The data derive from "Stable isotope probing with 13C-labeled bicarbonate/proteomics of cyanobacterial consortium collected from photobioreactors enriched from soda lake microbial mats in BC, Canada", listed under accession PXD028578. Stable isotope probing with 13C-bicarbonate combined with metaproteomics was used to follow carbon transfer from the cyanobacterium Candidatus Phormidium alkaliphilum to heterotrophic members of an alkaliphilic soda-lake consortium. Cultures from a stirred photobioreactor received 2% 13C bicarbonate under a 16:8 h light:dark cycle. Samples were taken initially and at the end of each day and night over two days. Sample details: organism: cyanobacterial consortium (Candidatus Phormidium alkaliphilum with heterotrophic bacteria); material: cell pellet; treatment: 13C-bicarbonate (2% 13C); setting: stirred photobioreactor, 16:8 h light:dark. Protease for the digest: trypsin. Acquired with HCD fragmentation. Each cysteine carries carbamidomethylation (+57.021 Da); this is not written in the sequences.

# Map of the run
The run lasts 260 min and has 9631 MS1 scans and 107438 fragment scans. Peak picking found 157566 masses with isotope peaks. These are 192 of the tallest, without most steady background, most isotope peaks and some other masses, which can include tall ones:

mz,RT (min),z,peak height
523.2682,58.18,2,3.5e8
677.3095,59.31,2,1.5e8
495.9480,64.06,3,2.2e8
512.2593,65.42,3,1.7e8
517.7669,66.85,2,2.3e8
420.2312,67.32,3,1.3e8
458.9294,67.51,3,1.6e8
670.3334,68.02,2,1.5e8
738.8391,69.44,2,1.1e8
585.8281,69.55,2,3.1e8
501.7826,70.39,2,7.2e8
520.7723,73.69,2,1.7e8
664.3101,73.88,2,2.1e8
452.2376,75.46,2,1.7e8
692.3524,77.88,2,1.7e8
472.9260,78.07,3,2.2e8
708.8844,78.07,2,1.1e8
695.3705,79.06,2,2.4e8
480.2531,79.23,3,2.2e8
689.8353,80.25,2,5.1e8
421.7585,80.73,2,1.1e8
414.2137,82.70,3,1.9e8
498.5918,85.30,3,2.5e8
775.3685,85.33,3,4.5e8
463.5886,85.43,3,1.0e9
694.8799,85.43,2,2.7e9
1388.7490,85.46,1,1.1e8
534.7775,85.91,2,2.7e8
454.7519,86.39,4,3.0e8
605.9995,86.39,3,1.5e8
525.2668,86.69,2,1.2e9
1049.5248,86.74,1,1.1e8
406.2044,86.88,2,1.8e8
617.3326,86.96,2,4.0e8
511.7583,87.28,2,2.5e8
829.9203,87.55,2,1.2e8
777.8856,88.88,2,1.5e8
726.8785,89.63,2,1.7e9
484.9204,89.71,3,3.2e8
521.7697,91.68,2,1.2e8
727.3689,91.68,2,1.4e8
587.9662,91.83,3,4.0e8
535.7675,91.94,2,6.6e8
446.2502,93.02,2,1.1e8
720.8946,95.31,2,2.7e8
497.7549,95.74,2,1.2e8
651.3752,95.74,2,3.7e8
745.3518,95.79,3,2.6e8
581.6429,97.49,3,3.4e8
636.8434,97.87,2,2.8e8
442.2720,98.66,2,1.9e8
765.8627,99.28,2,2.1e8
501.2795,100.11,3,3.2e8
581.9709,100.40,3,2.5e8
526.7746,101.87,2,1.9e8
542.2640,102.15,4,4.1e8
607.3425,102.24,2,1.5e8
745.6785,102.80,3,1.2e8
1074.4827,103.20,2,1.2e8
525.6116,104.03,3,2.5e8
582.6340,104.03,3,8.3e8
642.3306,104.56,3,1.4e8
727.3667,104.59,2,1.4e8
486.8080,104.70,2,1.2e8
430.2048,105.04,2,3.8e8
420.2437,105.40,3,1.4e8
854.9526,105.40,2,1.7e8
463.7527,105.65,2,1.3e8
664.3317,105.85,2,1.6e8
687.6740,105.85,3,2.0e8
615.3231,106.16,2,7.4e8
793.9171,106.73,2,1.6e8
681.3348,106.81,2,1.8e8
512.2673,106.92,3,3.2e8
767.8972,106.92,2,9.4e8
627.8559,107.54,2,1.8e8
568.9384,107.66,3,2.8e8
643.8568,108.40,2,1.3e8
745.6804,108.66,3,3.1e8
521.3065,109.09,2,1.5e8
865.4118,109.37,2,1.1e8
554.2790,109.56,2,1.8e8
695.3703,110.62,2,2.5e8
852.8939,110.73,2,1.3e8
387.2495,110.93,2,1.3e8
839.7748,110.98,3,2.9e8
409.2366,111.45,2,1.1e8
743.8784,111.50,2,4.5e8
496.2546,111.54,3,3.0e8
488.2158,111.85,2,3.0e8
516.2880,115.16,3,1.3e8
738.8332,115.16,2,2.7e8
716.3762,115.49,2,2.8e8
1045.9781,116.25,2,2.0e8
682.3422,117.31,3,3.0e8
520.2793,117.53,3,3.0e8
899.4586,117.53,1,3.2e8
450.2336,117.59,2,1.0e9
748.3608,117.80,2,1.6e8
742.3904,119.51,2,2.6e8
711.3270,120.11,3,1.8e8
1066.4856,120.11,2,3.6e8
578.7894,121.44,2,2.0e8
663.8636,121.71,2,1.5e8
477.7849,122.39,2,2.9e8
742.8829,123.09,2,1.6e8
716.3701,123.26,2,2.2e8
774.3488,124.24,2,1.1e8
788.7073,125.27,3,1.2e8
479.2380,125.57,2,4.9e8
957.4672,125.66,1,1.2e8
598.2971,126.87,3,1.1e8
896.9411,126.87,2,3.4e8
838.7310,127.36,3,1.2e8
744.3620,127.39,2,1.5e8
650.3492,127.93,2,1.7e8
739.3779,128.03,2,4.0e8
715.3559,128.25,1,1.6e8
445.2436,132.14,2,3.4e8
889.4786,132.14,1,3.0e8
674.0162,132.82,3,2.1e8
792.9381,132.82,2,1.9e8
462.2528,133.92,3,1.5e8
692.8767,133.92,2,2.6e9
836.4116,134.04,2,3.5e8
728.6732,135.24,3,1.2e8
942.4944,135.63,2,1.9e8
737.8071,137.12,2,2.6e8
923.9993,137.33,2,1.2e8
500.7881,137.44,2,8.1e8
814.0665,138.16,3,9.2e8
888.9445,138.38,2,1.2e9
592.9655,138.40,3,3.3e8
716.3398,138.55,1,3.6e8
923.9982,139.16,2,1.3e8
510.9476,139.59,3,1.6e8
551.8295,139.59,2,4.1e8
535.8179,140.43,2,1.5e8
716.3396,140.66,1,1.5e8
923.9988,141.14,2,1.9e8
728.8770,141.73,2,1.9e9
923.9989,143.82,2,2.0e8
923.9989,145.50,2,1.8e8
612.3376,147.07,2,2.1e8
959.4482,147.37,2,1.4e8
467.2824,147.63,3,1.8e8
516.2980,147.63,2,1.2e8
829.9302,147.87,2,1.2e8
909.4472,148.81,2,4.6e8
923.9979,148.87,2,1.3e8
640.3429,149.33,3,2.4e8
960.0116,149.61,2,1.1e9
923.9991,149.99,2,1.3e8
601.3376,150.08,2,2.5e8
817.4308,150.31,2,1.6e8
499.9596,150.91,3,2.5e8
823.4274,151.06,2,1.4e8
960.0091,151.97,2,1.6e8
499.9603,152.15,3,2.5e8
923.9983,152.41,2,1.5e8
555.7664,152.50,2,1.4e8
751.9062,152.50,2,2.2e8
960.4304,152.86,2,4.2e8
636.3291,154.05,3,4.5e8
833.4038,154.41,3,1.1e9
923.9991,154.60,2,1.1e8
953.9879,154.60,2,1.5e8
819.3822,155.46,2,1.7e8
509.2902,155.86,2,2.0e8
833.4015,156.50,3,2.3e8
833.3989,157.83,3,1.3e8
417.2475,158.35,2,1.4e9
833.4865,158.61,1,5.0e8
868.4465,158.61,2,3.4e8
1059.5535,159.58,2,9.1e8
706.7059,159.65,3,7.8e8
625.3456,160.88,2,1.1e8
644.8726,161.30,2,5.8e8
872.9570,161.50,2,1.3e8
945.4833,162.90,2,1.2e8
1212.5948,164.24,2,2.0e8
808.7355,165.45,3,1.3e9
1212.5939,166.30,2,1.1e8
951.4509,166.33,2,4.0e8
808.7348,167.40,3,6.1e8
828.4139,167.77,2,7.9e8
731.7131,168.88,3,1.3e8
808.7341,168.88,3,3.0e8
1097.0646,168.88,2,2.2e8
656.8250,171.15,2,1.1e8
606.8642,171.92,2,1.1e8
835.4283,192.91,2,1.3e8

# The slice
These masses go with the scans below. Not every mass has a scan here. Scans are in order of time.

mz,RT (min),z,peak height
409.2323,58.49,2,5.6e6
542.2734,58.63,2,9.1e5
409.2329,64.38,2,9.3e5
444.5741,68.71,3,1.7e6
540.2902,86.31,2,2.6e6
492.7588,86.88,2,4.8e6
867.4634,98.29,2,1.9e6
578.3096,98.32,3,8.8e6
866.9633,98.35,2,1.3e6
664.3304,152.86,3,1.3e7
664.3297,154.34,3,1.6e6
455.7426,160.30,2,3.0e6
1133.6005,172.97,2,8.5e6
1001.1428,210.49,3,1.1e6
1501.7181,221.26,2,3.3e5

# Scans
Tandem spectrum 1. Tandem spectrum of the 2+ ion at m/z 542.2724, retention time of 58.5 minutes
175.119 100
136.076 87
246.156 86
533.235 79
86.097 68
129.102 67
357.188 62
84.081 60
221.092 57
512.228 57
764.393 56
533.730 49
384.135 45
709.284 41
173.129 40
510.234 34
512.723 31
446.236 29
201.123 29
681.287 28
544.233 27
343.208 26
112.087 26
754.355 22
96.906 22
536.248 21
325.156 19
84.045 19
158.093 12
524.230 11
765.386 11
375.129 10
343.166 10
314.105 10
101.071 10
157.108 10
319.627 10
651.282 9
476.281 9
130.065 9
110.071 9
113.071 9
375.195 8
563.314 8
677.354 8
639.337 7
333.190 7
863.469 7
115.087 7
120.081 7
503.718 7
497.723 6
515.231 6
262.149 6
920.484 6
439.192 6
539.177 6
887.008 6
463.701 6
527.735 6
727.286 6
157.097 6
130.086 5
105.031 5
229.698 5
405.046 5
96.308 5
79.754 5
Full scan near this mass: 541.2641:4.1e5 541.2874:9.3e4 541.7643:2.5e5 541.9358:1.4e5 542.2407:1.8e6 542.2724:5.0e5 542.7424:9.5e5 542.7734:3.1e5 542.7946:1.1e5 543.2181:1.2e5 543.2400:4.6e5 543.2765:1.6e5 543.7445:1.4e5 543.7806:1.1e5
Peak annotations: 175.119 [y1 +R], 262.149 [y2 +S], 476.281 [y4 +TI], 563.314 [y5 +S], 677.354 [y6 +N], 764.393 [y7 +S], 863.469 [y8 +V], 920.484 [y9 +G], 221.092 [b2 +YG], 157.108 [y1-H2O], 158.093 [y1-NH3], 86.097 [immonium L/I], 112.087 [immonium R-NH3], 136.076 [immonium Y]
Top candidate: YGVSNSTISR 90%

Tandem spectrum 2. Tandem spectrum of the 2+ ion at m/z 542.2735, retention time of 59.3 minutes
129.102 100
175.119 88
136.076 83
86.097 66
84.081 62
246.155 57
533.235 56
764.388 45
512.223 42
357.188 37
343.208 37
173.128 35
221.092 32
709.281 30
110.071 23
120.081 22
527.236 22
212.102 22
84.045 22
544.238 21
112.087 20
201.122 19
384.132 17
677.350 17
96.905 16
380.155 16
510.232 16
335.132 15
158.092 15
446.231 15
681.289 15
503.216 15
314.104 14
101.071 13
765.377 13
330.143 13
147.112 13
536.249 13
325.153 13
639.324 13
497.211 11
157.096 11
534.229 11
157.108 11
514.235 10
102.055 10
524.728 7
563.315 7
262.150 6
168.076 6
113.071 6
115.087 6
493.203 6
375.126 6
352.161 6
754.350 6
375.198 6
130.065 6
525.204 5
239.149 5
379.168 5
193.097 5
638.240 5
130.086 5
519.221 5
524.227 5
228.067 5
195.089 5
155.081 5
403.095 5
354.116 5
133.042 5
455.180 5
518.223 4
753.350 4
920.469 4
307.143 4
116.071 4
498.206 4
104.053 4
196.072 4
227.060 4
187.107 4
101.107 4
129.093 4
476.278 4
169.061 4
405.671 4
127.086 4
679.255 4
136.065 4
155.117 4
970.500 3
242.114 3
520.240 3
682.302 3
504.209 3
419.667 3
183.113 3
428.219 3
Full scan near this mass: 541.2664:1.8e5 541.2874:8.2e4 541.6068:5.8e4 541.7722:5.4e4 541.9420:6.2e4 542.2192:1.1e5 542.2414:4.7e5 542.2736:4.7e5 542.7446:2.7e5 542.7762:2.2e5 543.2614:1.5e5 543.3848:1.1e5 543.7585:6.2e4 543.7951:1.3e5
The same precursor as scan 1. The peaks in common include scan 1's b2, y1, y2, y4, y5, y6, y7 and y9.
Peak annotations: 175.119 [y1 +R], 262.150 [y2 +S], 476.278 [y4 +TI], 563.315 [y5 +S], 677.350 [y6 +N], 764.388 [y7 +S], 920.469 [y9 +GV], 221.092 [b2 +YG], 157.108 [y1-H2O], 158.092 [y1-NH3], 503.216 [b5-H2O], 504.209 [b5-NH3], 193.097 [a2], 86.097 [immonium L/I], 112.087 [immonium R-NH3], 136.076 [immonium Y]
Top candidate: YGVSNSTISR 99%

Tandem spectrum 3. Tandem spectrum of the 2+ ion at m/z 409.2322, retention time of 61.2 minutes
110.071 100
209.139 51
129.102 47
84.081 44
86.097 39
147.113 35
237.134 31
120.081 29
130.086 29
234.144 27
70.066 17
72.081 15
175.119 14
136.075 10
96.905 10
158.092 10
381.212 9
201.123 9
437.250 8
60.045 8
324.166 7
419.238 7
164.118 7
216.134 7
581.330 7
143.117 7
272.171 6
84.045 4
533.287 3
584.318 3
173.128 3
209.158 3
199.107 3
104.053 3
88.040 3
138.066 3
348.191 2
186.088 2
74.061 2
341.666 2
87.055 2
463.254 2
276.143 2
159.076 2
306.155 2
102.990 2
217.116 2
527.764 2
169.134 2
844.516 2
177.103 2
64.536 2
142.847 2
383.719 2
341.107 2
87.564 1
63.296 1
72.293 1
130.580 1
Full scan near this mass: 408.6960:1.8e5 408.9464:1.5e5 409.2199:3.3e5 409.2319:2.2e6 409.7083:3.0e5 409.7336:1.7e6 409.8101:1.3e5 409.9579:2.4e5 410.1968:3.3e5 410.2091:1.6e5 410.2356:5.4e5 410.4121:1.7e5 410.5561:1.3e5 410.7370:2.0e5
Peak annotations: 147.113 [y1 +K], 234.144 [y2 +S], 381.212 [y3 +F], 581.330 [y5 +SL], 237.134 [b2 +HV], 324.166 [b3 +S], 437.250 [b4 +L], 584.318 [b5 +F], 129.102 [y1-H2O], 130.086 [y1-NH3], 216.134 [y2-H2O], 217.116 [y2-NH3], 306.155 [b3-H2O], 419.238 [b4-H2O], 209.139 [a2], 173.128 [internal SL-CO], 201.123 [internal SL], 348.191 [internal SLF], 60.045 [immonium S], 72.081 [immonium V], 84.081 [immonium K-NH3], 86.097 [immonium L/I], 110.071 [immonium H], 120.081 [immonium F]
Top candidate: HVSLFSK 99%

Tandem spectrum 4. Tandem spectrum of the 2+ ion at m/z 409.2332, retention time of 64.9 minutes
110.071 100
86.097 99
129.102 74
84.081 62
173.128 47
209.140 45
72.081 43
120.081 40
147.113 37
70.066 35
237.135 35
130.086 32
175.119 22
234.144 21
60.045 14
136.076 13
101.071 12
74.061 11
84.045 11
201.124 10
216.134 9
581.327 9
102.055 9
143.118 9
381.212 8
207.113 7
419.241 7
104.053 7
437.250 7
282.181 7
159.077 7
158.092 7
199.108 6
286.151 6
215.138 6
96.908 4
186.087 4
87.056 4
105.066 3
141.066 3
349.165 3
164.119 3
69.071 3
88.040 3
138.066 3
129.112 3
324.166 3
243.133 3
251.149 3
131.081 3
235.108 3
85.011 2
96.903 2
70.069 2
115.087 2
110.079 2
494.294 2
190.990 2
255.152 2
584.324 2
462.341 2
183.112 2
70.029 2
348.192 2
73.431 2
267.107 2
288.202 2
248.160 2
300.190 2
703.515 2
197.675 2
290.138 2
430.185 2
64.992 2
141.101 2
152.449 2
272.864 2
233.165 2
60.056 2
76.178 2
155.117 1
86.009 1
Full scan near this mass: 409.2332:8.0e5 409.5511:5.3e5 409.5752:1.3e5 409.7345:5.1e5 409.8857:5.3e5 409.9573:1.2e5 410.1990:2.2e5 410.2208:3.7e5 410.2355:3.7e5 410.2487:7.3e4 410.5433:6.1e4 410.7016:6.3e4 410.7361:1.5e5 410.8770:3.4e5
The same precursor as scan 3, but 4 min later. Shared peaks include that scan's b2, b3, b4, b5, y1, y2, y3 and y5.
Peak annotations: 147.113 [y1 +K], 234.144 [y2 +S], 381.212 [y3 +F], 494.294 [y4 +L], 581.327 [y5 +S], 237.135 [b2 +HV], 324.166 [b3 +S], 437.250 [b4 +L], 584.324 [b5 +F], 129.102 [y1-H2O], 130.086 [y1-NH3], 216.134 [y2-H2O], 419.241 [b4-H2O], 209.140 [a2], 173.128 [internal SL-CO], 183.112 [internal SL-H2O], 201.124 [internal SL], 207.113 [internal FS-CO], 235.108 [internal FS], 282.181 [internal VSL-H2O], 300.190 [internal VSL], 348.192 [internal SLF], 60.045 [immonium S], 72.081 [immonium V], 84.081 [immonium K-NH3], 86.097 [immonium L/I], 110.071 [immonium H], 120.081 [immonium F]
Top candidate: HVSLFSK 99%

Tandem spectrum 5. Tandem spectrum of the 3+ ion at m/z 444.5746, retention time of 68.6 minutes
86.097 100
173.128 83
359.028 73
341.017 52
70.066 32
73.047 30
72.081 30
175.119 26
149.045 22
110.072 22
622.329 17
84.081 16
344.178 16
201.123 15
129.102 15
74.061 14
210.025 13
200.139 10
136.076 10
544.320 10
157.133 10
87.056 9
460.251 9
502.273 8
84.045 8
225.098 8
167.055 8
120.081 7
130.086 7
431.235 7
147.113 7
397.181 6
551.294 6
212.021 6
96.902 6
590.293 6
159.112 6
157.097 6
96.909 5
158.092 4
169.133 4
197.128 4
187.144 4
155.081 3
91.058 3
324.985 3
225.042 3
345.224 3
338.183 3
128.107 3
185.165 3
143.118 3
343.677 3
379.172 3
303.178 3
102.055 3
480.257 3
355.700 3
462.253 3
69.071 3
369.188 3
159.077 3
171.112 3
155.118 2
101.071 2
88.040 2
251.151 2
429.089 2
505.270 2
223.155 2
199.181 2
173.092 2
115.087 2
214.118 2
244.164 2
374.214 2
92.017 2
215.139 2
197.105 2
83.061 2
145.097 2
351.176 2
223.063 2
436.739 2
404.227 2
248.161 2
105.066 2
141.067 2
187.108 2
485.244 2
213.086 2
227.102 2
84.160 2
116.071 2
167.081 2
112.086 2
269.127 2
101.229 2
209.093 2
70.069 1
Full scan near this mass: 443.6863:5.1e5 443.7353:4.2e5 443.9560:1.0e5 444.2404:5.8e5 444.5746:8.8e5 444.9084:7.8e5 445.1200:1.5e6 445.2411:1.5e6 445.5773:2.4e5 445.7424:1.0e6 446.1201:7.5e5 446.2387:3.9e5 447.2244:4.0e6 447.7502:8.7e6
Peak annotations: 175.119 [y1 +R], 338.183 [y2 +Y], 480.257 [y4 +AA], 551.294 [y5 +A], 622.329 [y6 +A], 436.739 [y8 2+ +HI], 201.123 [b2 +SI], 355.700 [b7 2+], 462.253 [b10 2+ +AAA], 158.092 [y1-NH3], 173.128 [a2], 244.164 [a3], 214.118 [internal AAA], 397.181 [internal ATSH], 74.061 [immonium T], 86.097 [immonium L/I], 110.072 [immonium H], 112.086 [immonium R-NH3], 136.076 [immonium Y]
Top candidate: SIATSHIAAAAYR 99%

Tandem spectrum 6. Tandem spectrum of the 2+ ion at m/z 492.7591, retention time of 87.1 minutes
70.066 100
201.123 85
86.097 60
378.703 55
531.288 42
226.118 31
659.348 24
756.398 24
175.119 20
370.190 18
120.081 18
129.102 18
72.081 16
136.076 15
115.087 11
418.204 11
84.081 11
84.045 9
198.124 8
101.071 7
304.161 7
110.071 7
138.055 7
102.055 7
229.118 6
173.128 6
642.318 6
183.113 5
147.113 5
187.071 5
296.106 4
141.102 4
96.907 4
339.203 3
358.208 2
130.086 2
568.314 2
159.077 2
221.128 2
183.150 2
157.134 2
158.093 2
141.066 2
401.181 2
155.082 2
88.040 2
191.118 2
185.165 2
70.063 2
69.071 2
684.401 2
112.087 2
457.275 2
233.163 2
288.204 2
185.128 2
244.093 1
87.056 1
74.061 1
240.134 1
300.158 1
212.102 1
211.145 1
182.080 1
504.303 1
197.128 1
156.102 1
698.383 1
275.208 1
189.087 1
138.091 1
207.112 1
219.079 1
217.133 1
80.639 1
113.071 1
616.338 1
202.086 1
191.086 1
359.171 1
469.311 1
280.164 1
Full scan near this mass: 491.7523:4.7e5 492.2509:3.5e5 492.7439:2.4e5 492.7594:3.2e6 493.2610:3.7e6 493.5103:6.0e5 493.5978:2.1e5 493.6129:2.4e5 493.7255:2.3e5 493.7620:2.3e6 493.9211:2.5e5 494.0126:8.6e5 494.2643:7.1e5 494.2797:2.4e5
Peak annotations: 175.119 [y1 +R], 304.161 [y2 +E], 418.204 [y3 +N], 531.288 [y4 +I], 659.348 [y5 +Q], 756.398 [y6 +P], 378.703 [y6 2+], 229.118 [b2 +DL], 158.093 [y1-NH3], 401.181 [y3-NH3], 642.318 [y5-NH3], 370.190 [y6-NH3 2+], 88.040 [a1], 201.123 [a2], 183.150 [internal LP-CO], 198.124 [internal PQ-CO], 211.145 [internal LP], 226.118 [internal PQ], 244.093 [internal NE], 339.203 [internal LPQ], 70.066 [immonium P], 84.045 [immonium E-H2O], 86.097 [immonium L/I], 87.056 [immonium N], 101.071 [immonium Q], 102.055 [immonium E], 112.087 [immonium R-NH3]
Top candidate: DLPQINER 99%

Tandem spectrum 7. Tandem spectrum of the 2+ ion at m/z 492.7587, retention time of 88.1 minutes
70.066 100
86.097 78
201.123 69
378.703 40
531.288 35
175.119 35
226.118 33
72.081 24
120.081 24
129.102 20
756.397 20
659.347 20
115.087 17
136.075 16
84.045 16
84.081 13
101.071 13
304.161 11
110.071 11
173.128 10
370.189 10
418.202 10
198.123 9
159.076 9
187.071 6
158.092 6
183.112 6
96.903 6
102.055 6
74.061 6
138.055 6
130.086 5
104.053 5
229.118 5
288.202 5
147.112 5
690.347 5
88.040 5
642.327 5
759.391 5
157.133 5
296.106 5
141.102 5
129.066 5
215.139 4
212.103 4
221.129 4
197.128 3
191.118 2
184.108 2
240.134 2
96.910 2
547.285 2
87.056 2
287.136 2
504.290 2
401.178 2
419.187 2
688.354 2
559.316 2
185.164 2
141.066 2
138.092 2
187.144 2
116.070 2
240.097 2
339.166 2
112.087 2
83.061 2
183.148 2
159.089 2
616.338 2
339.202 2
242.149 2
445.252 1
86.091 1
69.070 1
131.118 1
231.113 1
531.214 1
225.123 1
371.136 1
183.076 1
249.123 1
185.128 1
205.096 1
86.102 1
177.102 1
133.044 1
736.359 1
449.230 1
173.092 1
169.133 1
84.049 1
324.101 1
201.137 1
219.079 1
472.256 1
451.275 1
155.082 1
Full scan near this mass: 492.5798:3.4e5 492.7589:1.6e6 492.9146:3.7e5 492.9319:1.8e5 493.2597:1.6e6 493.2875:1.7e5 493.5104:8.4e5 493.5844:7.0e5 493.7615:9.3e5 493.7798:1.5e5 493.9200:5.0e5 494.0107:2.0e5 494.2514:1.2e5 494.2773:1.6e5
The same precursor as scan 6. Shared peaks include that scan's b2, y1, y2, y3, y4, y5, y6 and y6 2+.
Peak annotations: 175.119 [y1 +R], 304.161 [y2 +E], 418.202 [y3 +N], 531.288 [y4 +I], 659.347 [y5 +Q], 756.397 [y6 +P], 378.703 [y6 2+], 229.118 [b2 +DL], 158.092 [y1-NH3], 287.136 [y2-NH3], 401.178 [y3-NH3], 370.189 [y6-NH3 2+], 88.040 [a1], 201.123 [a2], 198.123 [internal PQ-CO], 226.118 [internal PQ], 242.149 [internal QI], 339.202 [internal LPQ], 70.066 [immonium P], 84.045 [immonium E-H2O], 86.097 [immonium L/I], 87.056 [immonium N], 101.071 [immonium Q], 102.055 [immonium E], 112.087 [immonium R-NH3]
Top candidate: DLPQINER 99%

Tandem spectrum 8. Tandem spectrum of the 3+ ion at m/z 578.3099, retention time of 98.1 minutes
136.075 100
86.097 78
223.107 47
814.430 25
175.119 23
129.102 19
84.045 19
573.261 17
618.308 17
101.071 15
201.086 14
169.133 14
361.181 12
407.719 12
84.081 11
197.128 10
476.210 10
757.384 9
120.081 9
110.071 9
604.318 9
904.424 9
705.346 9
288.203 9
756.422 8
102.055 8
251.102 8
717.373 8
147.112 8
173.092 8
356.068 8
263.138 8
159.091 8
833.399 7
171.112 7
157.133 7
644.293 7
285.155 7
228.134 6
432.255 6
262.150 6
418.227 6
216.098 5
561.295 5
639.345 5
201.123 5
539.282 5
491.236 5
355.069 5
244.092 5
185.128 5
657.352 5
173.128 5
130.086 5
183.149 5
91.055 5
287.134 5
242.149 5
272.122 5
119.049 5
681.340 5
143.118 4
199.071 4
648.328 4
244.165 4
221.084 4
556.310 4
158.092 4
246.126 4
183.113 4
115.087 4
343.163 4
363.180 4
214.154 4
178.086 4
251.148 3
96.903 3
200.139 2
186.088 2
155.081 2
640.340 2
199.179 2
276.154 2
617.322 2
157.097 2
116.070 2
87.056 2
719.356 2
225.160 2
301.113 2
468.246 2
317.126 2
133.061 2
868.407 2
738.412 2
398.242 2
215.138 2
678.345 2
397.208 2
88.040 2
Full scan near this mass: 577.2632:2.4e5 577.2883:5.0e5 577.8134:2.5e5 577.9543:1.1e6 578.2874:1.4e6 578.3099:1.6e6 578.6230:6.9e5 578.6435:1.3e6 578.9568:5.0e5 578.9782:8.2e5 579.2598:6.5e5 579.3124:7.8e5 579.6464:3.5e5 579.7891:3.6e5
Peak annotations: 147.112 [y1 +K], 276.154 [y2 +E], 418.227 [y4 +AA], 618.308 [y6 +AE], 717.373 [y7 +V], 814.430 [y8 +P], 407.719 [y8 2+], 200.139 [b2 +AK], 556.310 [b6], 657.352 [b7 +T], 756.422 [b8 +V], 129.102 [y1-H2O], 130.086 [y1-NH3], 183.113 [b2-NH3], 539.282 [b6-NH3], 639.345 [b7-H2O], 738.412 [b8-H2O], 242.149 [internal AGL], 244.092 [internal DAG], 272.122 [internal AEA], 343.163 [internal AEAA], 397.208 [internal PVAE], 468.246 [internal PVAEA], 84.045 [immonium E-H2O], 84.081 [immonium K-NH3], 86.097 [immonium L/I], 88.040 [immonium D], 102.055 [immonium E], 136.075 [immonium Y]
Top candidate: AKDAGLTVYPVAEAAEK 99%

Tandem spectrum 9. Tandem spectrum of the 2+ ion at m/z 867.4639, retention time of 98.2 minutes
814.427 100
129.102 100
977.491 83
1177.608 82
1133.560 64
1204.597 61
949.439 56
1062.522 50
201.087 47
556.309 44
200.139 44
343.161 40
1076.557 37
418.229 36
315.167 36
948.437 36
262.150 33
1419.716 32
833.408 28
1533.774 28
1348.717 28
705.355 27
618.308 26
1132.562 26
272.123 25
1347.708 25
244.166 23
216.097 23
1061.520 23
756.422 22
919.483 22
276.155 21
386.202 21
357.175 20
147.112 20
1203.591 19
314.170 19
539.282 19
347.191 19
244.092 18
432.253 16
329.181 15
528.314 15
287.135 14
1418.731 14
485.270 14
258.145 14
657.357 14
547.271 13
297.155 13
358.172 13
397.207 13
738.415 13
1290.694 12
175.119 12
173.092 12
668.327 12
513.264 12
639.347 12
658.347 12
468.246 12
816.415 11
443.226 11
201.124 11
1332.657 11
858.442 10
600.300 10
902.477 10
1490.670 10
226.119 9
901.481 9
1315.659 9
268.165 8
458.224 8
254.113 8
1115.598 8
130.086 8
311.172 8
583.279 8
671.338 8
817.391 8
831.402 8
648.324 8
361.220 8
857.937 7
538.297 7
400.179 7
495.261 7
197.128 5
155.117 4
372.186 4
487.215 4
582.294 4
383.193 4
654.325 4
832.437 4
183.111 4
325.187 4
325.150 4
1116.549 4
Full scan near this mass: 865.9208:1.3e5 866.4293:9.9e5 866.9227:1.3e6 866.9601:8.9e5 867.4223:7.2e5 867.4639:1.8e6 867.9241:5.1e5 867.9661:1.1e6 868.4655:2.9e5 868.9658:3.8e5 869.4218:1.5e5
Peak annotations: 147.112 [y1 +K], 276.155 [y2 +E], 347.191 [y3 +A], 418.229 [y4 +A], 547.271 [y5 +E], 618.308 [y6 +A], 814.427 [y8 +PV], 977.491 [y9 +Y], 1076.557 [y10 +V], 1177.608 [y11 +T], 1290.694 [y12 +L], 1347.708 [y13 +G], 1533.774 [y15 +DA], 200.139 [b2 +AK], 315.167 [b3 +D], 386.202 [b4 +A], 443.226 [b5 +G], 556.309 [b6 +L], 657.357 [b7 +T], 756.422 [b8 +V], 919.483 [b9 +Y], 1115.598 [b11 +PV], 658.347 [b13 2+ +AE], 129.102 [y1-H2O], 130.086 [y1-NH3], 258.145 [y2-H2O], 329.181 [y3-H2O], 600.300 [y6-H2O], 183.111 [b2-NH3], 297.155 [b3-H2O], 538.297 [b6-H2O], 539.282 [b6-NH3], 639.347 [b7-H2O], 738.415 [b8-H2O], 901.481 [b9-H2O], 528.314 [a6], 858.442 [precursor-NH3 2+], 173.092 [internal AE-CO], 197.128 [internal PV], 201.087 [internal AE], 201.124 [internal TV], 244.092 [internal DAG], 254.113 [internal AEA-H2O], 268.165 [internal PVA], 272.123 [internal AEA], 343.161 [internal AEAA], 357.175 [internal DAGL], 372.186 [internal KDAG], 397.207 [internal PVAE], 468.246 [internal PVAEA], 902.477 [b9-H2O M+1], 1348.717 [y13 M+1]
Top candidate: AKDAGLTVYPVAEAAEK picked at isotope +1 99%

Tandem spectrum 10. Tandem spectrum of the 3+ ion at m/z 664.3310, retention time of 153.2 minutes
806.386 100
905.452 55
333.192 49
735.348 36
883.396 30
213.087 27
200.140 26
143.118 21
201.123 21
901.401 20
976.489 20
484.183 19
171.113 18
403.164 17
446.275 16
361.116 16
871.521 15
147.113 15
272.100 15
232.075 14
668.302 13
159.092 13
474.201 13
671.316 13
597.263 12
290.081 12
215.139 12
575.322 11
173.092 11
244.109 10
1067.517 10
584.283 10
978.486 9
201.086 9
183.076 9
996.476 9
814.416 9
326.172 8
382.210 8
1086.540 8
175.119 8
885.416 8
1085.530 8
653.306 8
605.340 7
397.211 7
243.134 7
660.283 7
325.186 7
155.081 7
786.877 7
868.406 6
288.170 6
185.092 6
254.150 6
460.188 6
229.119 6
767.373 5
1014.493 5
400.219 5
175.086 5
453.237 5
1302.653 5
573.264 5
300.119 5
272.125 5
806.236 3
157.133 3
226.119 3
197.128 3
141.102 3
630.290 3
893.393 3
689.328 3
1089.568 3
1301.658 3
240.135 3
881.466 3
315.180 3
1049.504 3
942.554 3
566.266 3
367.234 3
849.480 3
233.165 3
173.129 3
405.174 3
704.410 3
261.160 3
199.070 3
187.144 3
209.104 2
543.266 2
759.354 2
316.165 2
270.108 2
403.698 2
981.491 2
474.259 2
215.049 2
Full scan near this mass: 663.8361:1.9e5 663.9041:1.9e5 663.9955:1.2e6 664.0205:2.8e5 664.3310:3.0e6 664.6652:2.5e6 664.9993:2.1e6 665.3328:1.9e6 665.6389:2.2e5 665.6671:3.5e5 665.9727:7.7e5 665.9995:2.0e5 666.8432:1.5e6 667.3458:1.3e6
Peak annotations: 147.113 [y1 +K], 333.192 [y2 +W], 446.275 [y3 +L], 575.322 [y4 +E], 735.348 [y5 +C], 806.386 [y6 +A], 403.698 [y6 2+], 201.086 [b2 +EA], 272.125 [b3 +A], 315.180 [y2-H2O], 316.165 [y2-NH3], 183.076 [b2-H2O], 173.092 [a2], 361.116 [internal ACE], 403.164 [internal CEL], 474.201 [internal ACEL], 159.092 [immonium W]
Top candidate: EAARWSPELAAACELWK picked at isotope +3 99%

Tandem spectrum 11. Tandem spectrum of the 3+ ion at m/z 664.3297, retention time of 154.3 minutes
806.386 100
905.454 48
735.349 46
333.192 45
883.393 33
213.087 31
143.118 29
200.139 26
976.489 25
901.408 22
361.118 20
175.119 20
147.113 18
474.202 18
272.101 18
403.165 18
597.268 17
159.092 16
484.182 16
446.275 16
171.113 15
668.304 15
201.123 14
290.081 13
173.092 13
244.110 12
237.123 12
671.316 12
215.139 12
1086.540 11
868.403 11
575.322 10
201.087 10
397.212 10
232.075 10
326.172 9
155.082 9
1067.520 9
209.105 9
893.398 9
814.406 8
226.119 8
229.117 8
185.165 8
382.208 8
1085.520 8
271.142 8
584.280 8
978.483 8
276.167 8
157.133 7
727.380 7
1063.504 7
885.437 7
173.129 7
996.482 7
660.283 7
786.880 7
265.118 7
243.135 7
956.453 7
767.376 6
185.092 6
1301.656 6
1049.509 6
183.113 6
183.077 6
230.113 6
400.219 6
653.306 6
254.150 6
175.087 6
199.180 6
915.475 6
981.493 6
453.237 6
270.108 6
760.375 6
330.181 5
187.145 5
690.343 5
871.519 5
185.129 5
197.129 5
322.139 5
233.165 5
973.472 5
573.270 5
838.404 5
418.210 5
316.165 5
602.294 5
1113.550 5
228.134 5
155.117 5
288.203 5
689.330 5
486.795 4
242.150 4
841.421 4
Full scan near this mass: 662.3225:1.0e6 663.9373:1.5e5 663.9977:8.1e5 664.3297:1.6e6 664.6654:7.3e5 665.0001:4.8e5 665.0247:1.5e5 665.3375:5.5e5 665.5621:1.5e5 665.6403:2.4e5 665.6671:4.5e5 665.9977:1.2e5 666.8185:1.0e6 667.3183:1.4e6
Peak annotations: 147.113 [y1 +K], 333.192 [y2 +W], 446.275 [y3 +L], 575.322 [y4 +E], 735.349 [y5 +C], 806.386 [y6 +A], 201.087 [b2 +EA], 316.165 [y2-NH3], 885.437 [y15-H2O 2+], 183.077 [b2-H2O], 173.092 [a2], 361.118 [internal ACE], 403.165 [internal CEL], 474.202 [internal ACEL], 159.092 [immonium W]
Top candidate: EAARWSPELAAACELWK picked at isotope +3 90%

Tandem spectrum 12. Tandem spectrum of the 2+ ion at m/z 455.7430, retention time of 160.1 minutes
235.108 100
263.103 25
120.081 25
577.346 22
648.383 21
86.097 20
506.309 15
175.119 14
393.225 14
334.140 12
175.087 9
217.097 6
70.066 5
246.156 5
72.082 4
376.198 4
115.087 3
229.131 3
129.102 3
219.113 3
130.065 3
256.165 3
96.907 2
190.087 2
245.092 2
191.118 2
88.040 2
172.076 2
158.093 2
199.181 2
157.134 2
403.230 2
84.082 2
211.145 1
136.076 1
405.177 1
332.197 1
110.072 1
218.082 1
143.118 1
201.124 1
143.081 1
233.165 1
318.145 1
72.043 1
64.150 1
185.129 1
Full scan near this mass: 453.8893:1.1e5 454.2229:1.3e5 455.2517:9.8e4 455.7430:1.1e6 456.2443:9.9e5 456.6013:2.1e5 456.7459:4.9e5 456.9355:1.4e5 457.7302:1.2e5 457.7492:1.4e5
Peak annotations: 175.119 [y1 +R], 246.156 [y2 +A], 393.225 [y3 +F], 506.309 [y4 +L], 577.346 [y5 +A], 648.383 [y6 +A], 263.103 [b2 +DF], 334.140 [b3 +A], 405.177 [b4 +A], 158.093 [y1-NH3], 229.131 [y2-NH3], 376.198 [y3-NH3], 245.092 [b2-H2O], 88.040 [a1], 235.108 [a2], 115.087 [internal AA-CO], 143.081 [internal AA], 157.134 [internal AL-CO], 185.129 [internal AL], 191.118 [internal FA-CO], 219.113 [internal FA], 256.165 [internal AAL], 332.197 [internal ALF], 86.097 [immonium L/I], 120.081 [immonium F]
Top candidate: DFAALFAR 99%

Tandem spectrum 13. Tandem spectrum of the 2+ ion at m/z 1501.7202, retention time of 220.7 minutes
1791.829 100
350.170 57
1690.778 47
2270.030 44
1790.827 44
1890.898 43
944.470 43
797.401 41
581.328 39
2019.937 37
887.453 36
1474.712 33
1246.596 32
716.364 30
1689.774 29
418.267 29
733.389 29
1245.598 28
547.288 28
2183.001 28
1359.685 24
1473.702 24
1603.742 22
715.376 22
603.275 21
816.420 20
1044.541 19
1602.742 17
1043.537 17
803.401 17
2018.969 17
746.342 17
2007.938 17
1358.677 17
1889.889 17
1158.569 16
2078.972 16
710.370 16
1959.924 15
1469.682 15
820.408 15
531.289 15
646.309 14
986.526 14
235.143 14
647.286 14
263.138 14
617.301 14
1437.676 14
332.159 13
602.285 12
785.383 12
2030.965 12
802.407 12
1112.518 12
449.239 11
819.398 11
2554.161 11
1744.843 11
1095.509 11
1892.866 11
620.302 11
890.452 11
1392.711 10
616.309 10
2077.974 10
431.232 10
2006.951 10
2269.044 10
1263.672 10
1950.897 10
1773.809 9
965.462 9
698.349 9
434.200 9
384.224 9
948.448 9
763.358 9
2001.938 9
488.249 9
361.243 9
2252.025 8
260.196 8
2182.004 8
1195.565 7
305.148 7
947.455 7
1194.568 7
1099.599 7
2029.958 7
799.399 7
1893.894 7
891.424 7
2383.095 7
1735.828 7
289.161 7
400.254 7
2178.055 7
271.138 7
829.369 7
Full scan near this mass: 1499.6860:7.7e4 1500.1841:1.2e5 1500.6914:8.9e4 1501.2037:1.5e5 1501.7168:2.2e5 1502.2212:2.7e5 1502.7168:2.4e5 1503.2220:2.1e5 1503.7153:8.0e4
Peak annotations: 260.196 [y2 +IK], 361.243 [y3 +T], 418.267 [y4 +G], 581.328 [y5 +Y], 710.370 [y6 +E], 797.401 [y7 +S], 944.470 [y8 +F], 1043.537 [y9 +V], 1158.569 [y10 +D], 1245.598 [y11 +S], 1358.677 [y12 +L], 1473.702 [y13 +D], 1602.742 [y14 +E], 1689.774 [y15 +S], 1790.827 [y16 +T], 1889.889 [y17 +V], 2182.004 [y19 +YE], 2269.044 [y20 +S], 350.170 [b3 +SVY], 449.239 [b4 +V], 620.302 [b6 +GN], 733.389 [b7 +L], 820.408 [b8 +S], 1112.518 [b10 +YE], 400.254 [y4-H2O], 1773.809 [y16-NH3], 2252.025 [y20-NH3], 332.159 [b3-H2O], 431.232 [b4-H2O], 488.249 [b5-H2O], 602.285 [b6-H2O], 603.275 [b6-NH3], 715.376 [b7-H2O], 716.364 [b7-NH3], 802.407 [b8-H2O], 803.401 [b8-NH3], 965.462 [b9-H2O], 1194.568 [b11-NH3], 235.143 [internal VY-CO], 263.138 [internal VY], 271.138 [internal VGN], 384.224 [internal VGNL], 434.200 [internal YVGN], 1044.541 [y9 M+1], 1195.565 [b11-NH3 M+1], 1246.596 [y11 M+1], 1359.685 [y12 M+1], 1474.712 [y13 M+1], 1603.742 [y14 M+1], 1690.778 [y15 M+1], 1791.829 [y16 M+1], 1890.898 [y17 M+1], 2183.001 [y19 M+1], 2270.030 [y20 M+1]
Top candidate: SVYVGNLSYEVTSEDLSDVFSEYGTIK picked at isotope +1 99%

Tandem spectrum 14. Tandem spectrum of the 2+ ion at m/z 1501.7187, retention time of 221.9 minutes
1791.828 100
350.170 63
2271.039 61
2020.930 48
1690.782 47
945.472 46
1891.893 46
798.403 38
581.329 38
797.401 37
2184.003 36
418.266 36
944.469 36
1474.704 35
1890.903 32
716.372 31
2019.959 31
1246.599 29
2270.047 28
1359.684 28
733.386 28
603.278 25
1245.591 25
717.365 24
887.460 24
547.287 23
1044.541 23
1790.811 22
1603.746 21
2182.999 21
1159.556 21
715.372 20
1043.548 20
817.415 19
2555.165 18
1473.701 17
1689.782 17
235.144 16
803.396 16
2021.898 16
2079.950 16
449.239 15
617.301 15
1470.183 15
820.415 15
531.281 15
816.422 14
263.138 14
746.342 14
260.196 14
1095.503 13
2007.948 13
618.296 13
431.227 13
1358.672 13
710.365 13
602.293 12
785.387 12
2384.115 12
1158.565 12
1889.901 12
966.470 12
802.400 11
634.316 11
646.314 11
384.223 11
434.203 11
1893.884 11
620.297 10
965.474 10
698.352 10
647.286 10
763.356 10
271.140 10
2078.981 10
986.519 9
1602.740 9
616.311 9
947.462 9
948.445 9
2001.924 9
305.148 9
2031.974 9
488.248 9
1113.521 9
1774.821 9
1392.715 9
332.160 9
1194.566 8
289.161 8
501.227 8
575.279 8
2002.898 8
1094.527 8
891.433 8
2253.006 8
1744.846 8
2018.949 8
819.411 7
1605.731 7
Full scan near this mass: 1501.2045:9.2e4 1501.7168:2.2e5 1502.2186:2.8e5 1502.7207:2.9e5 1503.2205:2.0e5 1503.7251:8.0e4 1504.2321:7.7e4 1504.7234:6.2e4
Peak annotations: 260.196 [y2 +IK], 418.266 [y4 +GT], 581.329 [y5 +Y], 710.365 [y6 +E], 797.401 [y7 +S], 944.469 [y8 +F], 1043.548 [y9 +V], 1158.565 [y10 +D], 1245.591 [y11 +S], 1358.672 [y12 +L], 1473.701 [y13 +D], 1602.740 [y14 +E], 1689.782 [y15 +S], 1790.811 [y16 +T], 1889.901 [y17 +V], 2018.949 [y18 +E], 350.170 [b3 +SVY], 449.239 [b4 +V], 620.297 [b6 +GN], 733.386 [b7 +L], 820.415 [b8 +S], 2001.924 [y18-NH3], 332.160 [b3-H2O], 431.227 [b4-H2O], 488.248 [b5-H2O], 602.293 [b6-H2O], 603.278 [b6-NH3], 715.372 [b7-H2O], 716.372 [b7-NH3], 802.400 [b8-H2O], 803.396 [b8-NH3], 965.474 [b9-H2O], 966.470 [b9-NH3], 1094.527 [b10-H2O], 1095.503 [b10-NH3], 1194.566 [b11-NH3], 271.140 [internal VGN], 384.223 [internal VGNL], 434.203 [internal YVGN], 798.403 [y7 M+1], 945.472 [y8 M+1], 1246.599 [y11 M+1], 1359.684 [y12 M+1], 1474.704 [y13 M+1], 1603.746 [y14 M+1], 1690.782 [y15 M+1], 1791.828 [y16 M+1], 1890.903 [y17 M+1], 1891.893 [y17 M+2], 2019.959 [y18 M+1]
Top candidate: SVYVGNLSYEVTSEDLSDVFSEYGTIK picked at isotope +1 99%

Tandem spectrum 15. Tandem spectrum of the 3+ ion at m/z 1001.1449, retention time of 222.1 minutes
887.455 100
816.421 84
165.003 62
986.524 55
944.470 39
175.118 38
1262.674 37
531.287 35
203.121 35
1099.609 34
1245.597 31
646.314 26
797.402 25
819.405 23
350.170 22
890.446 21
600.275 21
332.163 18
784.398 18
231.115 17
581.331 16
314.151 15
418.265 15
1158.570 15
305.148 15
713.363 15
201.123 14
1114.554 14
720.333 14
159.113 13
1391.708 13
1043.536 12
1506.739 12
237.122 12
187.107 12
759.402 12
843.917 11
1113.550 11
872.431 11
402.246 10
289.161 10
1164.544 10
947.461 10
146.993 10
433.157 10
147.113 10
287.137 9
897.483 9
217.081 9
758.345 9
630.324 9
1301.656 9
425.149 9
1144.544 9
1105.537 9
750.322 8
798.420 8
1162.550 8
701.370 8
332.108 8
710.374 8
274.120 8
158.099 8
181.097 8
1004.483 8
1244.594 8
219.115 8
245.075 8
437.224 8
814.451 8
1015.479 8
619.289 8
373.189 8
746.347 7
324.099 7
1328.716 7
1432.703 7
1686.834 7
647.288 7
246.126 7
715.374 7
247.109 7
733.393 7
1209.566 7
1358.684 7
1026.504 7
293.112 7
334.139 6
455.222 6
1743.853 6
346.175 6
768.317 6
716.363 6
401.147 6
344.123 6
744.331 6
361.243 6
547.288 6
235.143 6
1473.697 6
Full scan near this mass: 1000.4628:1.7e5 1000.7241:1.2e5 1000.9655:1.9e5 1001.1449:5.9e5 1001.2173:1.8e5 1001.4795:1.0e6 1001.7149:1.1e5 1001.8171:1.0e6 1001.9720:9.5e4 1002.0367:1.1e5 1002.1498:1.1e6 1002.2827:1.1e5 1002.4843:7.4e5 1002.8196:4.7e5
Peak annotations: 147.113 [y1 +K], 361.243 [y3 +TI], 418.265 [y4 +G], 581.331 [y5 +Y], 710.374 [y6 +E], 797.402 [y7 +S], 944.470 [y8 +F], 1043.536 [y9 +V], 1158.570 [y10 +D], 1245.597 [y11 +S], 1358.684 [y12 +L], 1473.697 [y13 +D], 187.107 [b2 +SV], 350.170 [b3 +Y], 733.393 [b7], 201.123 [y4-NH3 2+], 1026.504 [y9-NH3], 332.163 [b3-H2O], 715.374 [b7-H2O], 716.363 [b7-NH3], 159.113 [a2], 332.108 [internal SED], 433.157 [internal TSED]
Top candidate: SVYVGNLSYEVTSEDLSDVFSEYGTIK 99%

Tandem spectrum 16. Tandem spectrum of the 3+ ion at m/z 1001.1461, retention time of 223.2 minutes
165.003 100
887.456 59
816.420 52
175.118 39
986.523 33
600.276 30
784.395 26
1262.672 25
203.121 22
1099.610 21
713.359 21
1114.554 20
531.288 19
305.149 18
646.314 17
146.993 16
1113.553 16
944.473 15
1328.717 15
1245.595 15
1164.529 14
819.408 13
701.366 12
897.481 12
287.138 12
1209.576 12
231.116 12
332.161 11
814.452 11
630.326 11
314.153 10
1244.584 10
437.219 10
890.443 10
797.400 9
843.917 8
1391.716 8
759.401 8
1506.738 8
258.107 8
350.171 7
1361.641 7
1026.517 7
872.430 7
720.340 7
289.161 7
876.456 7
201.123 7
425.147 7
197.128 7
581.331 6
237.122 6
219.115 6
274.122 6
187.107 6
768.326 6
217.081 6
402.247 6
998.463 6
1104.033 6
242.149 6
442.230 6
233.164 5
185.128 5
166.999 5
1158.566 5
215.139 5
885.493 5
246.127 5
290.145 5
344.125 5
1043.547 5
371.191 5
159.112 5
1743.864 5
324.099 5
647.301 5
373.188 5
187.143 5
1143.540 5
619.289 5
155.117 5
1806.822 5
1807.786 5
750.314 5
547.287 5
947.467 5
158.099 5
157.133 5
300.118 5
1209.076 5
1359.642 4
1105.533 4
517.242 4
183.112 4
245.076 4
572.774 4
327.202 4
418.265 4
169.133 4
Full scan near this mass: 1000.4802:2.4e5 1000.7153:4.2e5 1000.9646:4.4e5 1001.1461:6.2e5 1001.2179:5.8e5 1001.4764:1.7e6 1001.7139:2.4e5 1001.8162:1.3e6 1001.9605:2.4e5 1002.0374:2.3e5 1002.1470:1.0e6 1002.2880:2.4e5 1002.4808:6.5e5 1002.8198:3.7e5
Same precursor as scan 15. Recurring here: that scan's b3, y4, y5, y7, y8, y9, y10 and y11.
Peak annotations: 418.265 [y4], 581.331 [y5 +Y], 797.400 [y7 +SE], 944.473 [y8 +F], 1043.547 [y9 +V], 1158.566 [y10 +D], 1245.595 [y11 +S], 187.107 [b2 +SV], 350.171 [b3 +Y], 201.123 [y4-NH3 2+], 1026.517 [y9-NH3], 332.161 [b3-H2O], 159.112 [a2]
Top candidate: SVYVGNLSYEVTSEDLSDVFSEYGTIK 90%

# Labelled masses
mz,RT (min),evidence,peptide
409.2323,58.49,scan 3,HVSLFSK
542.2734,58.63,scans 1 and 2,YGVSNSTISR
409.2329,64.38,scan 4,HVSLFSK
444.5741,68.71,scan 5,SIATSHIAAAAYR
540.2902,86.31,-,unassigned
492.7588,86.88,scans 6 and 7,DLPQINER
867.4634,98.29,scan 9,AKDAGLTVYPVAEAAEK picked at isotope +1
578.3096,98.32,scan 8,AKDAGLTVYPVAEAAEK
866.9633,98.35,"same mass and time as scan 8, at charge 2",AKDAGLTVYPVAEAAEK
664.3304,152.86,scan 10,EAARWSPELAAACELWK picked at isotope +3
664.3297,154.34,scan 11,EAARWSPELAAACELWK picked at isotope +3
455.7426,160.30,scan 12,DFAALFAR
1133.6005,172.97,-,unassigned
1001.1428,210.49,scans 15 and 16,SVYVGNLSYEVTSEDLSDVFSEYGTIK
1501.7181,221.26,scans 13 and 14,SVYVGNLSYEVTSEDLSDVFSEYGTIK picked at isotope +1